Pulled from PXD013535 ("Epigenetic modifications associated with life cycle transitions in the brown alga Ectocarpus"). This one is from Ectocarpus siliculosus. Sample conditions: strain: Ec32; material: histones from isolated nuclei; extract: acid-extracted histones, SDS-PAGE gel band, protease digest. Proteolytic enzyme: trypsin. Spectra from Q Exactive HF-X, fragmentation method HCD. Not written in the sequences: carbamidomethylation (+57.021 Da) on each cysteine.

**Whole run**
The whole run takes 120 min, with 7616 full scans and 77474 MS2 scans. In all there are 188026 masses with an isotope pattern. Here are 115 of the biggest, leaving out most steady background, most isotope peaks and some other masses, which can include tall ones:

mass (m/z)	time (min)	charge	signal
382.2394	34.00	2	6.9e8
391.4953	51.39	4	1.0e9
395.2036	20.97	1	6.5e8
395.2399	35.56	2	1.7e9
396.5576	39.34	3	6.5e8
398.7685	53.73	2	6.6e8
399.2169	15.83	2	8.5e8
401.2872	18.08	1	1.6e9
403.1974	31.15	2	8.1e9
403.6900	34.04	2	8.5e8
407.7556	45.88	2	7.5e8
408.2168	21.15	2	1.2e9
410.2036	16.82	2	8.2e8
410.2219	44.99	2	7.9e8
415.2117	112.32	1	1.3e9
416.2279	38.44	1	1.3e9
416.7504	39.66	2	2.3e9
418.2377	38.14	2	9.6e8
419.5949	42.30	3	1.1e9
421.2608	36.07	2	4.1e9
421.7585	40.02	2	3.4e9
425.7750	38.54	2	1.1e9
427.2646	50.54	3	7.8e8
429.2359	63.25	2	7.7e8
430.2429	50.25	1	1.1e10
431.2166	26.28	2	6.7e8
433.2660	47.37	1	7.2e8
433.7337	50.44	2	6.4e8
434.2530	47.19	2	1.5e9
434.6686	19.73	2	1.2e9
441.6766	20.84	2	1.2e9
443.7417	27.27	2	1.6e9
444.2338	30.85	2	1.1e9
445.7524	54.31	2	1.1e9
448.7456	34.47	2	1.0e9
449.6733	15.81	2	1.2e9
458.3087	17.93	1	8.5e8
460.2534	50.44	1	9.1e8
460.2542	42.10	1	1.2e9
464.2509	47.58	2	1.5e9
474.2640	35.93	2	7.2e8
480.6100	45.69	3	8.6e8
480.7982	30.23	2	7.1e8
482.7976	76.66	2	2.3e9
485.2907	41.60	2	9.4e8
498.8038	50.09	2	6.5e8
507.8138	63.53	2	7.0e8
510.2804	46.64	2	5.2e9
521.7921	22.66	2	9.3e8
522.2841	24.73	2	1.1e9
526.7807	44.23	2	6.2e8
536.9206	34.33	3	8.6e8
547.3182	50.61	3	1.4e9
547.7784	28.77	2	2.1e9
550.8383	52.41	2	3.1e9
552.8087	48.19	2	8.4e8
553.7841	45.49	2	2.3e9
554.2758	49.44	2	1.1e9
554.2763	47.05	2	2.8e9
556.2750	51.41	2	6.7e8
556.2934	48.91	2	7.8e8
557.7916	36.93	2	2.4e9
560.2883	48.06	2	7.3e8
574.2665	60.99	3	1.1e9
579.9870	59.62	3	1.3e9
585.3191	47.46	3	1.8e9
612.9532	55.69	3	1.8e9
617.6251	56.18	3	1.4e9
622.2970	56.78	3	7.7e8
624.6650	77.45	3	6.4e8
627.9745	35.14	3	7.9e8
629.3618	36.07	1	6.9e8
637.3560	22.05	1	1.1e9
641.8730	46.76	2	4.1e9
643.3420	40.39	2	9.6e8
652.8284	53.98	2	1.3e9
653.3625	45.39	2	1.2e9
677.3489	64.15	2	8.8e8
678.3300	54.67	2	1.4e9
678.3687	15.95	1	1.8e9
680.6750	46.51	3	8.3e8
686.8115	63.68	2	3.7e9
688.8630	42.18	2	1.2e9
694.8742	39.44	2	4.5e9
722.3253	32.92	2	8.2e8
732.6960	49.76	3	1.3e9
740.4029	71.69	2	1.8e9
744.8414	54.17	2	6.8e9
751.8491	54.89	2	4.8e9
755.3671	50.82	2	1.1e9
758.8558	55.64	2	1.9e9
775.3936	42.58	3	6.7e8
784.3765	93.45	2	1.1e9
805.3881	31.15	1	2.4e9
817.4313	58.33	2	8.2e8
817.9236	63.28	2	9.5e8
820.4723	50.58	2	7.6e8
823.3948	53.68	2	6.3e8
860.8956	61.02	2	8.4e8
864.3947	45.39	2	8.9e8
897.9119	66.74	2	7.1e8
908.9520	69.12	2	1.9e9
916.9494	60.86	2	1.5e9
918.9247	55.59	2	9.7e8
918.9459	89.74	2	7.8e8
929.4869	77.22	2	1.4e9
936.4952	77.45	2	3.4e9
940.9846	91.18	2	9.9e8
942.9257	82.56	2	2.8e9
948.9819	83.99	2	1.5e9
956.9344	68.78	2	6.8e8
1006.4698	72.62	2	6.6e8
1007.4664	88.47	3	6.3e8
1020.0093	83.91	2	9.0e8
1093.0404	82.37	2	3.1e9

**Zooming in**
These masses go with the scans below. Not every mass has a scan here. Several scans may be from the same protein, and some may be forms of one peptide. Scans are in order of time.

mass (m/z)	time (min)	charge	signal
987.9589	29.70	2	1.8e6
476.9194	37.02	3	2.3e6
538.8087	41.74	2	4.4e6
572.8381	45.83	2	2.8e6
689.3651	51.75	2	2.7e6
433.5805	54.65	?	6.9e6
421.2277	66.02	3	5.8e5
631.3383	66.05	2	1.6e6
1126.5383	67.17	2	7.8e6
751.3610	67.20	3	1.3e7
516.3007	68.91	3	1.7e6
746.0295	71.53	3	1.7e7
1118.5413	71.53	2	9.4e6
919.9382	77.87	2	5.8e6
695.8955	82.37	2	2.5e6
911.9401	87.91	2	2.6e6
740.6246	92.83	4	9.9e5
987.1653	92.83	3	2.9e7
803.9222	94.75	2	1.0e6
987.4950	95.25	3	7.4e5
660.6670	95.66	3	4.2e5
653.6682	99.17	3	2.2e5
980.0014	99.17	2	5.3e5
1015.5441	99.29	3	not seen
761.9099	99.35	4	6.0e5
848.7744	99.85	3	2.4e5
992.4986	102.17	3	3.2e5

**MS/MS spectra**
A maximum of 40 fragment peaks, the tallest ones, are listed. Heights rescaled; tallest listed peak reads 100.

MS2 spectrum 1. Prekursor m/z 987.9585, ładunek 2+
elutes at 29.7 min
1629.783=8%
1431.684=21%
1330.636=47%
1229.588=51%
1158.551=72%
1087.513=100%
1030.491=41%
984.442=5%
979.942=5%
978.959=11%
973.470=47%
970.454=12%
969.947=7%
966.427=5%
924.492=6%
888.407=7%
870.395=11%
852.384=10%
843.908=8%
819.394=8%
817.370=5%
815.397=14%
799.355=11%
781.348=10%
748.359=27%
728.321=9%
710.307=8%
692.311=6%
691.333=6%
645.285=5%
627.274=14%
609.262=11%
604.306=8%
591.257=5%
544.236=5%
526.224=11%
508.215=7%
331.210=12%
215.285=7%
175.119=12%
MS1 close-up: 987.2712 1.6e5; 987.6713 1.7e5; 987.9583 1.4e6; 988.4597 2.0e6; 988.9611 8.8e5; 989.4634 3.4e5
Top candidate: GSGSGPTTTAAGGPGAGSGSEGVR
Assignment confidence: 0.99
Source protein: Uncharacterized protein (Esi_0182_0044, D8LGZ6)
Interpreted peaks: 175.12 -> y1+; 331.21 -> y3+; 604.31 -> y6+; 691.33 -> y7+; 748.36 -> y8+; 819.39 -> y9+; 973.47 -> y11+; 1030.49 -> y12+; 1087.51 -> y13+; 1158.55 -> y14+; 1229.59 -> y15+; 1330.64 -> y16+; 1431.68 -> y17+; 1629.78 -> y19+; 815.40 -> y19++; 843.91 -> y20++; 544.24 -> b7+; 645.29 -> b8+; 817.37 -> b10+; 888.41 -> b11+; 526.22 -> b7-H2O+; 627.27 -> b8-H2O+; 728.32 -> b9-H2O+; 799.36 -> b10-H2O+; 870.40 -> b11-H2O+; 984.44 -> b13-H2O+; 978.96 -> p-H2O++

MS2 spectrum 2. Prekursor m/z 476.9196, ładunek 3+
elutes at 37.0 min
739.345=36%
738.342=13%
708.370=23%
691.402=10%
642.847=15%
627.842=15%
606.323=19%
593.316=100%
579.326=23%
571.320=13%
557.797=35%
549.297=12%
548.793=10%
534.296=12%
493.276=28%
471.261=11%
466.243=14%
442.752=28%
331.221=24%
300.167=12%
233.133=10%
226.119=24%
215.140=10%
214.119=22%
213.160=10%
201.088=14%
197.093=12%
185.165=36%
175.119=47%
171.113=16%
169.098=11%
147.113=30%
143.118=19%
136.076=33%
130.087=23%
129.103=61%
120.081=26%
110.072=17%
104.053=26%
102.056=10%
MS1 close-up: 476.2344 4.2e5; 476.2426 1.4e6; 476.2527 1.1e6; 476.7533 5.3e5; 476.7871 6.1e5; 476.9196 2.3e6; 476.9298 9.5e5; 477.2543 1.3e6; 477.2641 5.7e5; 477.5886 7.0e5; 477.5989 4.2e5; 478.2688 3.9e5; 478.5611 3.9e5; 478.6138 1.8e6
Top candidate: GSVAETPLEVDRR
Assignment confidence: 0.99
Source protein: Uncharacterized protein (Esi_0182_0044, D8LGZ6)
Interpreted peaks: 175.12 -> y1+; 331.22 -> y2+; 442.75 -> y7++; 493.28 -> y8++; 557.80 -> y9++; 593.32 -> y10++; 642.85 -> y11++; 548.79 -> y9-H2O++; 226.12 -> b3-H2O+; 102.06 -> imm E; 549.30 -> y9-H2O++ isotope

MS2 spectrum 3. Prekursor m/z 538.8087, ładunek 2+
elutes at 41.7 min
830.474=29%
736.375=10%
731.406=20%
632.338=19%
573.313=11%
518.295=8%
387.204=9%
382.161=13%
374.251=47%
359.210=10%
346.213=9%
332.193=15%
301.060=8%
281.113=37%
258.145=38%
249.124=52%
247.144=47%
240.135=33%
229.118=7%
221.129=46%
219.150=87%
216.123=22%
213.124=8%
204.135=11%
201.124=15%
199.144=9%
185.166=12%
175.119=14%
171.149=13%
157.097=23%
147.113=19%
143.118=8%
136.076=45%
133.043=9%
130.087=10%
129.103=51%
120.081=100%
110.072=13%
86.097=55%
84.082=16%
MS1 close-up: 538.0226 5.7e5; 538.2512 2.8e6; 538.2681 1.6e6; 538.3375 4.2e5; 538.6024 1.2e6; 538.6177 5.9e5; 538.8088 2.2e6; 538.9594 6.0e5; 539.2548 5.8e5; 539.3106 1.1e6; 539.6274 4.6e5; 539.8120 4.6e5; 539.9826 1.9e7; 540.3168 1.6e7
Top candidate: FVVVNSVQGK
Assignment confidence: 0.99
Source protein: Uncharacterized protein (Esi_0182_0044, D8LGZ6)
Interpreted peaks: 147.11 -> y1+; 204.14 -> y2+; 332.19 -> y3+; 518.30 -> y5+; 632.34 -> y6+; 731.41 -> y7+; 830.47 -> y8+; 247.14 -> b2+; 346.21 -> b3+; 129.10 -> y1-H2O+; 130.09 -> y1-NH3+; 219.15 -> a2+; 84.08 -> imm K-NH3; 120.08 -> imm F

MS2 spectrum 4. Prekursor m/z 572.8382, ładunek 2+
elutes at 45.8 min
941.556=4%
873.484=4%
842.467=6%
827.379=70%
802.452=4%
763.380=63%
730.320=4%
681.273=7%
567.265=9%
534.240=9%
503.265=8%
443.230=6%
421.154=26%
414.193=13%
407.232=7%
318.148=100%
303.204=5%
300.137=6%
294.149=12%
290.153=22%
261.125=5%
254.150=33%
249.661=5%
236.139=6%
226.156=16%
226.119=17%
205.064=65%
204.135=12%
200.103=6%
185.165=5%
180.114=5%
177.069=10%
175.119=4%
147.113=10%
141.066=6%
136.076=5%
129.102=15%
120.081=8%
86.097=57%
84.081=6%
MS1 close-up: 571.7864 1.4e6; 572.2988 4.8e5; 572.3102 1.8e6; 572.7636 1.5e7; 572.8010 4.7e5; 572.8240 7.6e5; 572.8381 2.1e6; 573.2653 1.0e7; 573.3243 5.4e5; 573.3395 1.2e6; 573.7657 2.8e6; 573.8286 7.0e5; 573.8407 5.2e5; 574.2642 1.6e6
Top candidate: RTDGVLSIVGK
Assignment confidence: 0.50
Source protein: Heat shock protein 70 (Hsp, D7FSW5), if the peptide is right
Interpreted peaks: 147.11 -> y1+; 204.14 -> y2+; 303.20 -> y3+; 842.47 -> b8+; 941.56 -> b9+; 129.10 -> y1-H2O+; 84.08 -> imm K-NH3; 86.10 -> imm L/I
Probably co-isolated: M(ox)GIPYCIM(ox)K (2+, m/z 572.76): 205.06 -> b2+; 294.15 -> y2+; 318.15 -> b3+; 407.23 -> y3+; 567.27 -> y4+; 827.38 -> y6+

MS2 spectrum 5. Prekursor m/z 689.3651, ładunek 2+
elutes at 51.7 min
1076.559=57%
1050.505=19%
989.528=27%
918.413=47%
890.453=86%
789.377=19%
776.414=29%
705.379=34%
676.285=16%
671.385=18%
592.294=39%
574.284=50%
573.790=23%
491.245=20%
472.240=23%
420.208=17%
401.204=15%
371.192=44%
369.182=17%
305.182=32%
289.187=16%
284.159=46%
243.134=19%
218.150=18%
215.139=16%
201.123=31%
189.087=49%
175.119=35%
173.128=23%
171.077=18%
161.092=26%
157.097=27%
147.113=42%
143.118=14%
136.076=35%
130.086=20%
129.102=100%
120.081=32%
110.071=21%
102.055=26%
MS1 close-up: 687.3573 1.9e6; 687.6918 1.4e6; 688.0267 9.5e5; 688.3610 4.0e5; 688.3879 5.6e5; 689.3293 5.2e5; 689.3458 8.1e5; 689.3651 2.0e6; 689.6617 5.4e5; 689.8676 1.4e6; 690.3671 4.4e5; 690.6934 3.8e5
Top candidate: TSLSVNALTADGTK
Assignment confidence: 0.99
Source protein: Uncharacterized protein (Esi_0182_0044, D8LGZ6)
Interpreted peaks: 147.11 -> y1+; 305.18 -> y3+; 420.21 -> y4+; 491.25 -> y5+; 592.29 -> y6+; 705.38 -> y7+; 776.41 -> y8+; 890.45 -> y9+; 989.53 -> y10+; 1076.56 -> y11+; 189.09 -> b2+; 129.10 -> y1-H2O+; 130.09 -> y1-NH3+; 574.28 -> y6-H2O+; 171.08 -> b2-H2O+; 284.16 -> b3-H2O+; 371.19 -> b4-H2O+; 161.09 -> a2+; 173.13 -> int. SL-CO; 201.12 -> int. SL; 215.14 -> int. LT; 401.20 -> int. LTAD

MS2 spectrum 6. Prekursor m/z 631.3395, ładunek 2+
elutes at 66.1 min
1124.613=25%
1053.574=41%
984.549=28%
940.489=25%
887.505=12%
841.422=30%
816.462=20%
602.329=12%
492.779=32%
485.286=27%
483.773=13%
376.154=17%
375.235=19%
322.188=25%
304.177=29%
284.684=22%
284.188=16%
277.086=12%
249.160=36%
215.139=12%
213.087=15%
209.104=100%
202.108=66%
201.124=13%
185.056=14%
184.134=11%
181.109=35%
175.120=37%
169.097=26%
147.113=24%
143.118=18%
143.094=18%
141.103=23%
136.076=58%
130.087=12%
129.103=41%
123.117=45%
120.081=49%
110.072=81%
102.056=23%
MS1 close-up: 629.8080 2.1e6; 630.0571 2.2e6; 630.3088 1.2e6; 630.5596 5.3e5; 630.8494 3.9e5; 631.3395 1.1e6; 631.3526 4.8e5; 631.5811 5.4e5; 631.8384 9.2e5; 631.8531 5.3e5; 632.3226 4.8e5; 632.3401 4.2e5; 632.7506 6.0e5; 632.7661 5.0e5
Top candidate: HALVGFFDSLR
Assignment confidence: 0.99
Source protein: Uncharacterized protein (Esi_0182_0044, D8LGZ6)
Interpreted peaks: 175.12 -> y1+; 375.24 -> y3+; 841.42 -> y7+; 940.49 -> y8+; 1053.57 -> y9+; 1124.61 -> y10+; 209.10 -> b2+; 322.19 -> b3+; 304.18 -> b3-H2O+; 181.11 -> a2+; 201.12 -> int. SL; 110.07 -> imm H; 120.08 -> imm F

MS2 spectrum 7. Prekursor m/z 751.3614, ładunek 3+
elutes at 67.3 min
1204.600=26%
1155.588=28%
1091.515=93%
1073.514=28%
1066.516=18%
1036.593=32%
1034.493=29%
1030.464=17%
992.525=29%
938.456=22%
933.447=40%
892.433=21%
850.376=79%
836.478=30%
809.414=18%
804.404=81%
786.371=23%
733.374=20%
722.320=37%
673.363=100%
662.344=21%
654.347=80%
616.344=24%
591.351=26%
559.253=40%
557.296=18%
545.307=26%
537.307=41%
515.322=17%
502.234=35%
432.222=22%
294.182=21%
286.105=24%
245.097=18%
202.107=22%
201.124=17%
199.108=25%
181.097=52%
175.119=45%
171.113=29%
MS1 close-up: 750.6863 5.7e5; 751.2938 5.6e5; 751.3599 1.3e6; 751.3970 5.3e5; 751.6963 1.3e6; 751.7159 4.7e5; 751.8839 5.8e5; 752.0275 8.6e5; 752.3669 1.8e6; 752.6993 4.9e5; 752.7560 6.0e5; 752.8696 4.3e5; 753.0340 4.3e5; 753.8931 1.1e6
Top candidate: M(ox)PSAVGYQPTLGTEMGALQER
Assignment confidence: 0.99
Source protein: ATP synthase subunit beta, chloroplastic (atpB, D1J7B4)
Interpreted peaks: 175.12 -> y1+; 432.22 -> y3+; 545.31 -> y4+; 616.34 -> y5+; 673.36 -> y6+; 804.40 -> y7+; 933.45 -> y8+; 1034.49 -> y9+; 1091.52 -> y10+; 1204.60 -> y11+; 245.10 -> b2+; 502.23 -> b5+; 559.25 -> b6+; 722.32 -> b7+; 850.38 -> b8+; 1073.51 -> y10-H2O+; 181.10 -> b2-CH4SO+; 1030.46 -> b10-H2O+; 171.11 -> int. AV; 199.11 -> int. PT

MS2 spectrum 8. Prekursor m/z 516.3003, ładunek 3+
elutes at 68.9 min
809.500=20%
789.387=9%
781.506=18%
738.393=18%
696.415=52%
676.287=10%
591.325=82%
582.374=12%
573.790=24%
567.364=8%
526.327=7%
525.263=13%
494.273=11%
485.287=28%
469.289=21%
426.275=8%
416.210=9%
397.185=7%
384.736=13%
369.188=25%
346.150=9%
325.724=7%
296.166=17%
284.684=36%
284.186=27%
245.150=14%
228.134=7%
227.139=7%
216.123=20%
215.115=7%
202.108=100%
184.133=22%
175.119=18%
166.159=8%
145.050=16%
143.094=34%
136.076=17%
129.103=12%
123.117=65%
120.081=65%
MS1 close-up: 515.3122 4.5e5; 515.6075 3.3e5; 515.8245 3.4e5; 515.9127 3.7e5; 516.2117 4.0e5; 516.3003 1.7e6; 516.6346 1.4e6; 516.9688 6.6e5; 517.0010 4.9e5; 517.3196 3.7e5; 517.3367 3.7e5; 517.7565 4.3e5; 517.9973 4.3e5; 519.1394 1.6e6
Top candidate: RGVGVLNIFPGYVR
Assignment confidence: 0.99
Source protein: Uncharacterized protein (Esi_0182_0044, D8LGZ6)
Interpreted peaks: 175.12 -> y1+; 494.27 -> y4+; 591.33 -> y5+; 296.17 -> y5++; 738.39 -> y6+; 469.29 -> b5+; 582.37 -> b6+; 696.42 -> b7+; 809.50 -> b8+; 781.51 -> a8+; 120.08 -> imm F; 136.08 -> imm Y

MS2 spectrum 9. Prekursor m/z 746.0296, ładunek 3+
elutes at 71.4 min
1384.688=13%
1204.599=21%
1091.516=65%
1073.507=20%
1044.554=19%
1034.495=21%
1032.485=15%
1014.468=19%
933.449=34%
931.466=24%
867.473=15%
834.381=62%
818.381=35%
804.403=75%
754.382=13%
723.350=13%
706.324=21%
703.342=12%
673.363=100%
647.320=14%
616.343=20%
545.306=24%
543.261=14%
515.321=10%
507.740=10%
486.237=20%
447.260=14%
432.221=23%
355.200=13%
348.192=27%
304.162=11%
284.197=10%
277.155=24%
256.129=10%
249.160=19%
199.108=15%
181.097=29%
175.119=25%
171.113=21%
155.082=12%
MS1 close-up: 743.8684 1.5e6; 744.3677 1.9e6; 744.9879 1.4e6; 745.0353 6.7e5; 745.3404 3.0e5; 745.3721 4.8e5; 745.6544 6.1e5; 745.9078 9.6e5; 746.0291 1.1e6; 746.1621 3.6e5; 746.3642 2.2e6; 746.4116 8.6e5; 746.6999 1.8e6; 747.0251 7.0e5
Against scan 7, the neutral mass is about 16.00 Da lighter. Recurring here: that scan's y4+, y5+, y6+, y7+, y8+, y9+, y10+ and y11+. Moved by the same mass: that scan's b5+ to 486.24, b6+ to 543.26, b7+ to 706.32, b8+ to 834.38.
Top candidate: MPSAVGYQPTLGTEMGALQER
Assignment confidence: 0.99
Source protein: ATP synthase subunit beta, chloroplastic (atpB, D1J7B4)
Interpreted peaks: 175.12 -> y1+; 304.16 -> y2+; 432.22 -> y3+; 545.31 -> y4+; 616.34 -> y5+; 673.36 -> y6+; 804.40 -> y7+; 933.45 -> y8+; 1034.50 -> y9+; 1091.52 -> y10+; 1204.60 -> y11+; 486.24 -> b5+; 543.26 -> b6+; 706.32 -> b7+; 834.38 -> b8+; 1032.49 -> b10+; 1073.51 -> y10-H2O+; 1384.69 -> y13-H2O+; 1014.47 -> b10-H2O+; 171.11 -> int. AV; 181.10 -> int. PT-H2O; 199.11 -> int. PT; 256.13 -> int. PSA; 355.20 -> int. PSAV

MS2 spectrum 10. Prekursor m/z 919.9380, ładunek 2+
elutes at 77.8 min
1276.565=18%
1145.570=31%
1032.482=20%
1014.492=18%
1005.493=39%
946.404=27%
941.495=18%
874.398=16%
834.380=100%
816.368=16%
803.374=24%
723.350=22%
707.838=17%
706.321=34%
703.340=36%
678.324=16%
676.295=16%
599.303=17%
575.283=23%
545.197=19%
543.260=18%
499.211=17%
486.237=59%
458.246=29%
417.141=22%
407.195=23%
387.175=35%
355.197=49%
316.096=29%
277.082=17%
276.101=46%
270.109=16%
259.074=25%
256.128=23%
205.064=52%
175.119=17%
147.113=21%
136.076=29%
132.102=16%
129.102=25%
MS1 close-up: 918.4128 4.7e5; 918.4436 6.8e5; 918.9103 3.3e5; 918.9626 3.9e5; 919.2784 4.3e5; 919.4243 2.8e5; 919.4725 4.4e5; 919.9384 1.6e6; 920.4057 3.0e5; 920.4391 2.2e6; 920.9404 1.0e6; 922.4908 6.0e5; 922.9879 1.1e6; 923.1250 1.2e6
Against scan 9, the neutral mass is about 397.21 Da lighter. Shared peaks include that scan's b5+, b6+, b7+, b8+ and b10+. Moved by the same mass: that scan's y7+ to 407.20 (y4+ here).
Top candidate: MPSAVGYQPTLGTEM(ox)GAL
Assignment confidence: 0.99
Source protein: ATP synthase subunit beta, chloroplastic (atpB, D1J7B4)
Interpreted peaks: 132.10 -> y1+; 407.20 -> y4+; 1005.49 -> y10+; 387.18 -> b4+; 486.24 -> b5+; 543.26 -> b6+; 706.32 -> b7+; 834.38 -> b8+; 1032.48 -> b10+; 1145.57 -> b11+; 676.30 -> y7-H2O+; 941.50 -> y10-CH4SO+; 816.37 -> b8-H2O+; 458.25 -> a5+; 678.32 -> a7+; 256.13 -> int. PSA; 276.10 -> int. M(ox)GA; 355.20 -> int. PSAV; 575.28 -> int. PSAVGY; 599.30 -> int. PTLGTE; 136.08 -> imm Y

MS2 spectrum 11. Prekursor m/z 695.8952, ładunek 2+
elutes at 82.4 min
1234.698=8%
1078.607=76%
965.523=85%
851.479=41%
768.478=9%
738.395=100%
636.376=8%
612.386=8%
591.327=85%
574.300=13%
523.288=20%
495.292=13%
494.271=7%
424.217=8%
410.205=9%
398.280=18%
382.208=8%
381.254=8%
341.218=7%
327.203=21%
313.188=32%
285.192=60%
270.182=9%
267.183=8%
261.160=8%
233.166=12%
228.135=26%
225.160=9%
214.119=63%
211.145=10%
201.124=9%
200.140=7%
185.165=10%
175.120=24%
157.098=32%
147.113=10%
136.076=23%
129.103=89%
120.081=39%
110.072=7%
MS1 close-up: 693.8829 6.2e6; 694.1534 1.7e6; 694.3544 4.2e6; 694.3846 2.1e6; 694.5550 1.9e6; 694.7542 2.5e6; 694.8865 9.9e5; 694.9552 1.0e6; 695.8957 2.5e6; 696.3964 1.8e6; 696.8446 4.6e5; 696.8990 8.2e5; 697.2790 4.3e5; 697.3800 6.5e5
Relative to scan 8, the neutral mass is about 156.10 Da lighter. The peaks in common include that scan's y1+, y4+, y5+ and y6+. Shifted by that mass: that scan's b5+ to 313.19 (b4+ here).
Top candidate: GVGVLNIFPGYVR
Assignment confidence: 0.99
Source protein: Uncharacterized protein (Esi_0182_0044, D8LGZ6)
Interpreted peaks: 175.12 -> y1+; 494.27 -> y4+; 591.33 -> y5+; 738.40 -> y6+; 851.48 -> y7+; 965.52 -> y8+; 1078.61 -> y9+; 1234.70 -> y11+; 157.10 -> b2+; 214.12 -> b3+; 313.19 -> b4+; 574.30 -> y5-NH3+; 523.29 -> b6-NH3+; 636.38 -> b7-NH3+; 129.10 -> a2+; 285.19 -> a4+; 200.14 -> int. LN-CO; 228.14 -> int. LN; 233.17 -> int. IF-CO; 261.16 -> int. IF; 270.18 -> int. GVL; 327.20 -> int. VLN; 341.22 -> int. LNI; 120.08 -> imm F; 136.08 -> imm Y

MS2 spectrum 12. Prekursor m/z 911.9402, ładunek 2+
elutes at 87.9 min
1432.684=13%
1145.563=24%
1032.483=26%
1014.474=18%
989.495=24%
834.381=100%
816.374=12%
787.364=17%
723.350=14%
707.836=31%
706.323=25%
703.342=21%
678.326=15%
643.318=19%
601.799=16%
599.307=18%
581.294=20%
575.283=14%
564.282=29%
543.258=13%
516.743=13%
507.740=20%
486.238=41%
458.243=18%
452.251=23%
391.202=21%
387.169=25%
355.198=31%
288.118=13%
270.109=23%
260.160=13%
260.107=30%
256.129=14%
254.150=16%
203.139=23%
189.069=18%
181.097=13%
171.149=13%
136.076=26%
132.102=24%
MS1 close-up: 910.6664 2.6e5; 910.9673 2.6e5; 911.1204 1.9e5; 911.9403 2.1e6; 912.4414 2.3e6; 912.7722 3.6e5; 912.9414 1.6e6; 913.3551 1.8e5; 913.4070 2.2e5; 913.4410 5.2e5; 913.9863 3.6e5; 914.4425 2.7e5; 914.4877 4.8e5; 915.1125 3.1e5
Against scan 10, this peptide measures about 16.00 Da lighter. Shared peaks include scan 10's b4+, b5+, b6+, b7+, b8+, b10+, b11+ and y1+. Shifted by that mass: that scan's y4+ to 391.20, y10+ to 989.50.
Top candidate: MPSAVGYQPTLGTEMGAL
Assignment confidence: 0.98
Source protein: ATP synthase subunit beta, chloroplastic (atpB, D1J7B4)
Interpreted peaks: 132.10 -> y1+; 203.14 -> y2+; 260.16 -> y3+; 391.20 -> y4+; 989.50 -> y10+; 387.17 -> b4+; 486.24 -> b5+; 543.26 -> b6+; 706.32 -> b7+; 834.38 -> b8+; 1032.48 -> b10+; 1145.56 -> b11+; 1432.68 -> b14+; 816.37 -> b8-H2O+; 1014.47 -> b10-H2O+; 458.24 -> a5+; 678.33 -> a7+; 189.07 -> int. MG; 256.13 -> int. PSA; 260.11 -> int. MGA; 270.11 -> int. GTE-H2O; 288.12 -> int. GTE; 355.20 -> int. PSAV; 575.28 -> int. PSAVGY; 599.31 -> int. PTLGTE; 136.08 -> imm Y

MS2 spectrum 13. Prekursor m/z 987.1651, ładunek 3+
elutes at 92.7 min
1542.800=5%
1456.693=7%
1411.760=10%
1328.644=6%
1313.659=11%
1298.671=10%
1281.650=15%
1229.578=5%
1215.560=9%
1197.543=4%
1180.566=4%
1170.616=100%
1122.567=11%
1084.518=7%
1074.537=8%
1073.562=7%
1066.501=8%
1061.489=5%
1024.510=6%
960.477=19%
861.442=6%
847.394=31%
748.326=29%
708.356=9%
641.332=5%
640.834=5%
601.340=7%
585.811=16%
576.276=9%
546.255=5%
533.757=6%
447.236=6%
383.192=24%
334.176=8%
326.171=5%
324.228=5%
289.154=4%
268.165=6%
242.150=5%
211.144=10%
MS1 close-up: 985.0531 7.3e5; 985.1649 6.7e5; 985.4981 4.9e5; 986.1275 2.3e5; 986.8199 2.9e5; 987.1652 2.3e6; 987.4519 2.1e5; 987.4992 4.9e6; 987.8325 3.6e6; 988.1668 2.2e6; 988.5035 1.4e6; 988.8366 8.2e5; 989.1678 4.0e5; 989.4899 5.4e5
Top candidate: GIYPAVDPLDSTSTMLQPLIVGDEHYK
Assignment confidence: 0.99
Source protein: ATP synthase subunit beta, chloroplastic (atpB, D1J7B4)
Interpreted peaks: 447.24 -> y3+; 576.28 -> y4+; 748.33 -> y6+; 847.39 -> y7+; 960.48 -> y8+; 1073.56 -> y9+; 1170.62 -> y10+; 585.81 -> y10++; 1298.67 -> y11+; 1411.76 -> y12+; 1542.80 -> y13+; 1122.57 -> y20++; 1313.66 -> y24++; 334.18 -> b3+; 601.34 -> b6+; 1281.65 -> y11-NH3+; 640.83 -> y11-H2O++; 641.33 -> y11-NH3++; 211.14 -> int. PL; 242.15 -> int. LQ; 268.17 -> int. PAV; 324.23 -> int. PLI; 326.17 -> int. DPL; 383.19 -> int. PAVD

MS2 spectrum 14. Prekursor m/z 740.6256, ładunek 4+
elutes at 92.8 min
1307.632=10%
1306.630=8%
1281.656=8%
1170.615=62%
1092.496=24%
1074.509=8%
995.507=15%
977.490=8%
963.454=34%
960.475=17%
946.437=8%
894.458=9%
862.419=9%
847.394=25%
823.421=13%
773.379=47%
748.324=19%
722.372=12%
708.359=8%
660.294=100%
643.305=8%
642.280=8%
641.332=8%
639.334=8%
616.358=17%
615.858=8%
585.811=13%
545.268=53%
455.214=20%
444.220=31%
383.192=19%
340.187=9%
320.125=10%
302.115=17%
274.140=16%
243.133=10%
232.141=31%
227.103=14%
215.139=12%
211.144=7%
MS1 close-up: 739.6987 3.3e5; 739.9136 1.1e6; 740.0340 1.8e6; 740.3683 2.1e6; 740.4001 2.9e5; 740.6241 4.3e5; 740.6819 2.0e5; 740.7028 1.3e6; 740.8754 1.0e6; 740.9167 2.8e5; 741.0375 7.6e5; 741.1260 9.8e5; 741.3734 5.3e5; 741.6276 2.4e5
Same neutral mass as scan 13, at another charge and at about the same time. Shared peaks include scan 13's y6+, y7+, y8+, y10+ and y10++.
Top candidate: GIYPAVDPLDSTSTMLQPLIVGDEHYK
Assignment confidence: 0.60
Source protein: ATP synthase subunit beta, chloroplastic (atpB, D1J7B4), if the peptide is right
Interpreted peaks: 748.32 -> y6+; 847.39 -> y7+; 960.48 -> y8+; 1170.62 -> y10+; 585.81 -> y10++; 1281.66 -> y11-NH3+; 641.33 -> y11-NH3++

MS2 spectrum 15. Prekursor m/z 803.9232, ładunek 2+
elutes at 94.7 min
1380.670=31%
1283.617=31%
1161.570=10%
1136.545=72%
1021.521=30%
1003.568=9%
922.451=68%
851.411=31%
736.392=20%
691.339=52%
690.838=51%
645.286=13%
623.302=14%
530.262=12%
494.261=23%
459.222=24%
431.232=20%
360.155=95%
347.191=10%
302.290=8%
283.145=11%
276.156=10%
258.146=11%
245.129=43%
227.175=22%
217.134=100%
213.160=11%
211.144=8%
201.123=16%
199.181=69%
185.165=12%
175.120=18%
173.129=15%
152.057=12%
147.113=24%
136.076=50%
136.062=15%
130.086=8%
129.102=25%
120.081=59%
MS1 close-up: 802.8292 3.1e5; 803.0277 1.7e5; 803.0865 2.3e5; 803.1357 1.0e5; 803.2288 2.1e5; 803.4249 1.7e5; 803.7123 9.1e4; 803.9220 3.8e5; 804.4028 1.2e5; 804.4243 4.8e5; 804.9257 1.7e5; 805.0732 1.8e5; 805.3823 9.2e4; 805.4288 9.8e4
Top candidate: LLPFDVADLEFAEK
Assignment confidence: 0.99
Source protein: Uncharacterized protein (Esi_0182_0044, D8LGZ6)
Interpreted peaks: 147.11 -> y1+; 276.16 -> y2+; 347.19 -> y3+; 494.26 -> y4+; 623.30 -> y5+; 736.39 -> y6+; 851.41 -> y7+; 922.45 -> y8+; 1021.52 -> y9+; 1136.55 -> y10+; 1283.62 -> y11+; 1380.67 -> y12+; 690.84 -> y12++; 227.18 -> b2+; 129.10 -> y1-H2O+; 130.09 -> y1-NH3+; 258.15 -> y2-H2O+; 199.18 -> a2+; 211.14 -> int. LP; 217.13 -> int. PF-CO; 245.13 -> int. PF; 360.16 -> int. PFD; 459.22 -> int. PFDV; 530.26 -> int. PFDVA; 645.29 -> int. PFDVAD; 120.08 -> imm F; 691.34 -> y12++ isotope

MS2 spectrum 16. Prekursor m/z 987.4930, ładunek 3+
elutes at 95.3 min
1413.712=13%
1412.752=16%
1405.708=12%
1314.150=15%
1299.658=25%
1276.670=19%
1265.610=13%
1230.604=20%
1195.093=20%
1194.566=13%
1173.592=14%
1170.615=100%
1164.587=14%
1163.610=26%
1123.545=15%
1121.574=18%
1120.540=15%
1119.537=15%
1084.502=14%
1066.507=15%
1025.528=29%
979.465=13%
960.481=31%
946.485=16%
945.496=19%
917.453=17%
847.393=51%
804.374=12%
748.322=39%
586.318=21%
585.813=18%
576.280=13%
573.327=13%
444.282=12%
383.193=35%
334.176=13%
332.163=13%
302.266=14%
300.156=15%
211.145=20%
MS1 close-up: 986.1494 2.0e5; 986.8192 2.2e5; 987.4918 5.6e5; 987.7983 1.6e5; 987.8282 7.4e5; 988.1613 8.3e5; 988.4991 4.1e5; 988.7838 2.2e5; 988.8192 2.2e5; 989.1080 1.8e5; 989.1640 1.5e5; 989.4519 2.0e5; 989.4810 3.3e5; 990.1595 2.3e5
Against scan 13, the neutral mass is about 0.98 Da heavier. Shared peaks include that scan's b3+, y4+, y6+, y7+, y8+, y10+ and y10++. Shifted by that mass, divided by the ion's charge: scan 13's y11+ to 1299.66, y12+ to 1412.75, y24++ to 1314.15.
Top candidate: GIYPAVDPLDSTSTMLQ(deam)PLIVGDEHYK
Assignment confidence: 0.90
Source protein: ATP synthase subunit beta, chloroplastic (atpB, D1J7B4)
Interpreted peaks: 576.28 -> y4+; 748.32 -> y6+; 847.39 -> y7+; 960.48 -> y8+; 1170.62 -> y10+; 585.81 -> y10++; 1299.66 -> y11+; 1412.75 -> y12+; 1265.61 -> y23++; 1314.15 -> y24++; 334.18 -> b3+; 211.15 -> int. PL; 332.16 -> int. YPA; 383.19 -> int. PAVD; 586.32 -> y10++ isotope

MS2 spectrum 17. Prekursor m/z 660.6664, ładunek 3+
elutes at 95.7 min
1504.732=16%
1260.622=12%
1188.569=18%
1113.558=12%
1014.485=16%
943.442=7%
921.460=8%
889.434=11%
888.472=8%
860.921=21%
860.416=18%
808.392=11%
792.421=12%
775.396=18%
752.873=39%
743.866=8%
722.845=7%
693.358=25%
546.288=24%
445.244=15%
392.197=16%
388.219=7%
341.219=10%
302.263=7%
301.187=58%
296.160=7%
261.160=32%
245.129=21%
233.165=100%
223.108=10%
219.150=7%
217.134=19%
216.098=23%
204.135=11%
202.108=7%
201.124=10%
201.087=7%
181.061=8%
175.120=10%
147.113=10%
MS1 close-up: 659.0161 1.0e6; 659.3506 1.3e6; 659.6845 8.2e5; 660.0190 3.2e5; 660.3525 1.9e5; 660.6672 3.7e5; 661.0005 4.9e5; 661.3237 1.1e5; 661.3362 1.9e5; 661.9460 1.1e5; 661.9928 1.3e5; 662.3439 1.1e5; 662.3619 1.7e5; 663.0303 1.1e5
Top candidate: FLSQPFFVAEVFTGSPGK + a sodium ion in place of a proton (+21.982 Da) (site open)
Assignment confidence: 0.90
Source protein: ATP synthase subunit beta, chloroplastic (atpB, D1J7B4)
Interpreted peaks: 147.11 -> y1+; 204.14 -> y2+; 301.19 -> y3+; 388.22 -> y4+; 445.24 -> y5+; 546.29 -> y6+; 693.36 -> y7+; 792.42 -> y8+; 943.44 -> y9+; 1014.49 -> y10+; 1113.56 -> y11+; 1260.62 -> y12+; 1504.73 -> y14+; 752.87 -> y14++; 860.42 -> y16++; 261.16 -> b2+; 1188.57 -> b10+; 775.40 -> y8-NH3+; 743.87 -> y14-H2O++; 808.39 -> y15-NH3++; 233.17 -> a2+; 201.12 -> int. LS; 216.10 -> int. SQ; 217.13 -> int. PF-CO; 245.13 -> int. PF; 392.20 -> int. PFF; 860.92 -> y16++ isotope

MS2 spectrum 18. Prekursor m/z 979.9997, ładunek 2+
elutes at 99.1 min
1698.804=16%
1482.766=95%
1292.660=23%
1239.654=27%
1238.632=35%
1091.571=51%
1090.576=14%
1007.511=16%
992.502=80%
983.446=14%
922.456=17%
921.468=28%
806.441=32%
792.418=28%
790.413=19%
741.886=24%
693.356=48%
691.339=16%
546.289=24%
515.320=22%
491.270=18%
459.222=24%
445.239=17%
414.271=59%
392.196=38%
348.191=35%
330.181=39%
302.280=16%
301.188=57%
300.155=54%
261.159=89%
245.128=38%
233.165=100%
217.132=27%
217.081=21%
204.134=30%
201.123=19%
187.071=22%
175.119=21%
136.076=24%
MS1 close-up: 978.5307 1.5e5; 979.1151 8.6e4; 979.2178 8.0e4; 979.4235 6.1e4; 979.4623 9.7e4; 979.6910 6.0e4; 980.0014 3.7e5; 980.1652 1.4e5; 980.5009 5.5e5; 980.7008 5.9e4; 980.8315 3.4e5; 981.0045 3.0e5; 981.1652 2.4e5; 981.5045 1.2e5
Compared with scan 17, the neutral mass is about 20.99 Da lighter. The peaks in common include scan 17's b2+, y2+, y3+, y5+, y6+, y7+ and y8+.
Top candidate: FLSQ(deam)PFFVAEVFTGSPGK
Assignment confidence: 0.99
Source protein: ATP synthase subunit beta, chloroplastic (atpB, D1J7B4)
Interpreted peaks: 204.13 -> y2+; 301.19 -> y3+; 445.24 -> y5+; 546.29 -> y6+; 693.36 -> y7+; 792.42 -> y8+; 921.47 -> y9+; 992.50 -> y10+; 1091.57 -> y11+; 1238.63 -> y12+; 1482.77 -> y14+; 741.89 -> y14++; 261.16 -> b2+; 348.19 -> b3+; 330.18 -> b3-H2O+; 459.22 -> b4-H2O+; 233.17 -> a2+; 201.12 -> int. LS; 217.08 -> int. SQ(deam); 217.13 -> int. PF-CO; 245.13 -> int. PF; 300.16 -> int. VAE; 392.20 -> int. PFF; 691.34 -> int. PFFVAE

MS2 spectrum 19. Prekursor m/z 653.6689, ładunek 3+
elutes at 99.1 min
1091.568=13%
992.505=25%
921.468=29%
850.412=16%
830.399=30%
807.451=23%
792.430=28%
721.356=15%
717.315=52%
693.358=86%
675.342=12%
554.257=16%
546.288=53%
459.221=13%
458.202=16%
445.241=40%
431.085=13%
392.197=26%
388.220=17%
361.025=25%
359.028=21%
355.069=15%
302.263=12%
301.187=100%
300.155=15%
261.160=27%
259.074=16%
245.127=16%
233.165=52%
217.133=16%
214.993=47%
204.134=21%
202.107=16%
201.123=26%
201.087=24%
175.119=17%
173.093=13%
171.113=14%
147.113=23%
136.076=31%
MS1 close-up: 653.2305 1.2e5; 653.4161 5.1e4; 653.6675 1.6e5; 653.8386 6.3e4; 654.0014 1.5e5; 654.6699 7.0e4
Same neutral mass as scan 18, at another charge and at about the same time. The peaks in common include that scan's y3+, y5+, y6+, y7+, y8+, y9+, y10+ and y11+.
Top candidate: FLSQ(deam)PFFVAEVFTGSPGK
Assignment confidence: 0.95
Source protein: ATP synthase subunit beta, chloroplastic (atpB, D1J7B4)
Interpreted peaks: 147.11 -> y1+; 204.13 -> y2+; 301.19 -> y3+; 388.22 -> y4+; 445.24 -> y5+; 546.29 -> y6+; 693.36 -> y7+; 792.43 -> y8+; 921.47 -> y9+; 992.51 -> y10+; 1091.57 -> y11+; 261.16 -> b2+; 721.36 -> b6+; 675.34 -> y7-H2O+; 459.22 -> b4-H2O+; 850.41 -> b7-H2O+; 233.17 -> a2+; 171.11 -> int. VA; 173.09 -> int. AE-CO; 201.09 -> int. AE; 201.12 -> int. LS; 217.13 -> int. PF-CO; 245.13 -> int. PF; 300.16 -> int. VAE; 392.20 -> int. PFF

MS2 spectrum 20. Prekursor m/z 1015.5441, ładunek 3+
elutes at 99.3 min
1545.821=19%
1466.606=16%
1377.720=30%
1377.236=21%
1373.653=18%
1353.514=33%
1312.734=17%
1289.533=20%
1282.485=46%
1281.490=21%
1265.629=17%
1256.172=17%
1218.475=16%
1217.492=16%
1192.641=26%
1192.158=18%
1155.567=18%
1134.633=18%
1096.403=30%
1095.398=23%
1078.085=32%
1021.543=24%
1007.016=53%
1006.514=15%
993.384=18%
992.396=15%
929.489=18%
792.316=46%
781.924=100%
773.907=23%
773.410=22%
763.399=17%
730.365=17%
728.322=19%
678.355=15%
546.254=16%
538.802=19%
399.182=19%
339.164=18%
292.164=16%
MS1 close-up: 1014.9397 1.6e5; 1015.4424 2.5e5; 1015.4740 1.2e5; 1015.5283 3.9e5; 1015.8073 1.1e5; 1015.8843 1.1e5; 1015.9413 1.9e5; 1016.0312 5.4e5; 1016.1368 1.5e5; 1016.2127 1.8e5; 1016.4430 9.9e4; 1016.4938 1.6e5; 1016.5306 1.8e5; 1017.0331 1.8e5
Top candidate: YKELQDIIAILGIDELSEEDRLVVDR
Assignment confidence: 0.90
Source protein: ATP synthase subunit beta, chloroplastic (atpB, D1J7B4)
Interpreted peaks: 730.37 -> y12++; 929.49 -> y16++; 1021.54 -> y18++; 1078.09 -> y19++; 1134.63 -> y20++; 1192.16 -> y21++; 1256.17 -> y22++; 1312.73 -> y23++; 1377.24 -> y24++; 292.16 -> b2+

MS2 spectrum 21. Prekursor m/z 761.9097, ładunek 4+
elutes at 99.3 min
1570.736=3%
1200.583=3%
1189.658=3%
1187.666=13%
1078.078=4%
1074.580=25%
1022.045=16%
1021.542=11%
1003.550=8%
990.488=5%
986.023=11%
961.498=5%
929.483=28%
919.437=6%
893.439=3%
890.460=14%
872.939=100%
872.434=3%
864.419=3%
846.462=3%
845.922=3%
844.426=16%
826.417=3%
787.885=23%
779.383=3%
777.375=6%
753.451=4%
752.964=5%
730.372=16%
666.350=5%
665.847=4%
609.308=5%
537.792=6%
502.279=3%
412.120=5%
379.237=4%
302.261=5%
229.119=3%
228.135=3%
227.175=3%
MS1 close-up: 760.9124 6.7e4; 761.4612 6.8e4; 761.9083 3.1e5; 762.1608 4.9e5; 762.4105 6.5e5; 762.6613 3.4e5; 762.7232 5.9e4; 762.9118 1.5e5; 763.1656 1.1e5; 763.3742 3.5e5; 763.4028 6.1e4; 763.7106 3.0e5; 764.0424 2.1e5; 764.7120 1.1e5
Same neutral mass as scan 20, at another charge and at about the same time. Shared peaks include that scan's y12++, y16++, y18++ and y19++.
Top candidate: YKELQDIIAILGIDELSEEDRLVVDR
Assignment confidence: 0.90
Source protein: ATP synthase subunit beta, chloroplastic (atpB, D1J7B4)
Interpreted peaks: 379.24 -> y6++; 609.31 -> y10++; 665.85 -> y11++; 730.37 -> y12++; 787.89 -> y13++; 844.43 -> y14++; 872.94 -> y15++; 929.48 -> y16++; 986.02 -> y17++; 1021.54 -> y18++; 1078.08 -> y19++; 777.38 -> b6+; 890.46 -> b7+; 1003.55 -> b8+; 502.28 -> b8++; 1074.58 -> b9+; 537.79 -> b9++; 1187.67 -> b10+; 1200.58 -> y10-NH3+; 864.42 -> y15-NH3++; 227.18 -> int. II; 229.12 -> int. DI; 666.35 -> y11++ isotope; 1022.05 -> y18++ isotope

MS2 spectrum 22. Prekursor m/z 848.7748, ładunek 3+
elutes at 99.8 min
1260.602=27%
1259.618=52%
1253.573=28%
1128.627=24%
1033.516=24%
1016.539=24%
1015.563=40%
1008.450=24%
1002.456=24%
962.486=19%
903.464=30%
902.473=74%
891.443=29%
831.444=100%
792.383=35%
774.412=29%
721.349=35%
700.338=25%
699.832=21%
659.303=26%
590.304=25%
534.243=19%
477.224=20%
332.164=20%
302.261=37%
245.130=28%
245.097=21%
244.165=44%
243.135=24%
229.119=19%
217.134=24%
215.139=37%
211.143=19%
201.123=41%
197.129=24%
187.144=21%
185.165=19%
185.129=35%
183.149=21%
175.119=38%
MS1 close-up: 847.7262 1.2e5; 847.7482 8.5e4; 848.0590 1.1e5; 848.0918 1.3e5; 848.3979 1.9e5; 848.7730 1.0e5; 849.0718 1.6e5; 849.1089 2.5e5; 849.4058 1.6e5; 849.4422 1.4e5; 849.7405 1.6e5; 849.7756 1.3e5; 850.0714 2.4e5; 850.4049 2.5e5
Top candidate: ALAEAGMATDAVDTVLLAGGITQMPK
Assignment confidence: 0.90
Source protein: Heat shock protein 70 (Hsp, D7FSW5)
Interpreted peaks: 244.17 -> y2+; 774.41 -> y7+; 831.44 -> y8+; 902.47 -> y9+; 1015.56 -> y10+; 1128.63 -> y11+; 1016.54 -> y20++; 185.13 -> b2+; 1002.46 -> b11+

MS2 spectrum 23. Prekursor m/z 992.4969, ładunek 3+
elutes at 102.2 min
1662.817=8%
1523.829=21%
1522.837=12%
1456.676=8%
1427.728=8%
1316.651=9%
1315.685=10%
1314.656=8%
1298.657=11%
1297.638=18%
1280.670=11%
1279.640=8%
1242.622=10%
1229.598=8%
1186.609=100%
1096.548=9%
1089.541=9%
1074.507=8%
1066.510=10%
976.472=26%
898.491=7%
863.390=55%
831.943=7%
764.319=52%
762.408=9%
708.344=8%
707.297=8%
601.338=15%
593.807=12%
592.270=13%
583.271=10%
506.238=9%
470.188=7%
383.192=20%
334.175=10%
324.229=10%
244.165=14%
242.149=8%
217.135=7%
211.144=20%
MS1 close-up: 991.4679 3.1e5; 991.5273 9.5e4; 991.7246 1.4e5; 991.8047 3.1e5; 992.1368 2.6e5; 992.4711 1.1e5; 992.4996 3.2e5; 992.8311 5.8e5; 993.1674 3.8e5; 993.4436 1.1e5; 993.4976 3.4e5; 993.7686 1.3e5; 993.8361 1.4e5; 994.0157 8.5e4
Against scan 13, the neutral mass is about 16.00 Da heavier. The peaks in common include that scan's b3+ and b6+. Shifted by that mass: scan 13's y4+ to 592.27, y6+ to 764.32, y7+ to 863.39, y8+ to 976.47, y9+ to 1089.54.
Top candidate: GIYPAVDPLDSTSTMLQPLIVGDEH(ox)YK
Assignment confidence: 0.50
Source protein: ATP synthase subunit beta, chloroplastic (atpB, D1J7B4), if the peptide is right
Interpreted peaks: 592.27 -> y4+; 707.30 -> y5+; 764.32 -> y6+; 863.39 -> y7+; 976.47 -> y8+; 1089.54 -> y9+; 1186.61 -> y10+; 593.81 -> y10++; 1314.66 -> y11+; 1427.73 -> y12+; 334.18 -> b3+; 601.34 -> b6+; 1229.60 -> b12+; 1316.65 -> b13+; 1297.64 -> y11-NH3+; 211.14 -> int. PL; 242.15 -> int. LQ; 324.23 -> int. PLI; 383.19 -> int. PAVD

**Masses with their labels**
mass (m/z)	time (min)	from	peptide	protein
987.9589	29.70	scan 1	GSGSGPTTTAAGGPGAGSGSEGVR	Uncharacterized protein (D8LGZ6)
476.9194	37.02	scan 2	GSVAETPLEVDRR	Uncharacterized protein (D8LGZ6)
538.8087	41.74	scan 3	FVVVNSVQGK	Uncharacterized protein (D8LGZ6)
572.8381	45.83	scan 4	RTDGVLSIVGK (uncertain)	Hsp, if the peptide is right
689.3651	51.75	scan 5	TSLSVNALTADGTK	Uncharacterized protein (D8LGZ6)
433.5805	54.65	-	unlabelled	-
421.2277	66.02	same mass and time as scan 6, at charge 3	HALVGFFDSLR	Uncharacterized protein (D8LGZ6)
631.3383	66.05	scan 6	HALVGFFDSLR	Uncharacterized protein (D8LGZ6)
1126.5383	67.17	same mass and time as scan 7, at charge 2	M(ox)PSAVGYQPTLGTEMGALQER	atpB
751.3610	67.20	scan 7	M(ox)PSAVGYQPTLGTEMGALQER	atpB
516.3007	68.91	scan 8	RGVGVLNIFPGYVR	Uncharacterized protein (D8LGZ6)
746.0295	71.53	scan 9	MPSAVGYQPTLGTEMGALQER	atpB
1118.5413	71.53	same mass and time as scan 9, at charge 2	MPSAVGYQPTLGTEMGALQER	atpB
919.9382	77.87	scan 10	MPSAVGYQPTLGTEM(ox)GAL	atpB
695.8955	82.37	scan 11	GVGVLNIFPGYVR	Uncharacterized protein (D8LGZ6)
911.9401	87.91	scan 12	MPSAVGYQPTLGTEMGAL	atpB
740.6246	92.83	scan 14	GIYPAVDPLDSTSTMLQPLIVGDEHYK (uncertain)	atpB, if the peptide is right
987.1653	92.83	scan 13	GIYPAVDPLDSTSTMLQPLIVGDEHYK	atpB
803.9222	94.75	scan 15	LLPFDVADLEFAEK	Uncharacterized protein (D8LGZ6)
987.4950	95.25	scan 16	GIYPAVDPLDSTSTMLQ(deam)PLIVGDEHYK	atpB
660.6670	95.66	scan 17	FLSQPFFVAEVFTGSPGK with a sodium ion in place of a proton (+21.982 Da) (unlocalised)	atpB
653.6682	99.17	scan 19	FLSQ(deam)PFFVAEVFTGSPGK	atpB
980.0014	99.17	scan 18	FLSQ(deam)PFFVAEVFTGSPGK	atpB
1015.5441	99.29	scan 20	YKELQDIIAILGIDELSEEDRLVVDR	atpB
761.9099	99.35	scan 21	YKELQDIIAILGIDELSEEDRLVVDR	atpB
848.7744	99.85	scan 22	ALAEAGMATDAVDTVLLAGGITQMPK	Hsp
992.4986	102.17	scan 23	GIYPAVDPLDSTSTMLQPLIVGDEH(ox)YK (uncertain)	atpB, if the peptide is right

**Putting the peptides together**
- Scans 1, 2, 3, 5, 6, 8, 11 and 15: 8 peptides of Uncharacterized protein (Esi_0182_0044, D8LGZ6). These scans cover residues 99-112, 138-150, 209-242, 256-266 and 272-299 of its 368 residues.
- Scans 7, 9, 10, 12, 13, 16, 17, 18, 19, 20 and 21: 5 peptides of ATP synthase subunit beta, chloroplastic (atpB, D1J7B4). These scans cover residues 281-301, 349-375, 387-412 and 419-436 of its 481 residues. Scans 14 and 23 may belong here too.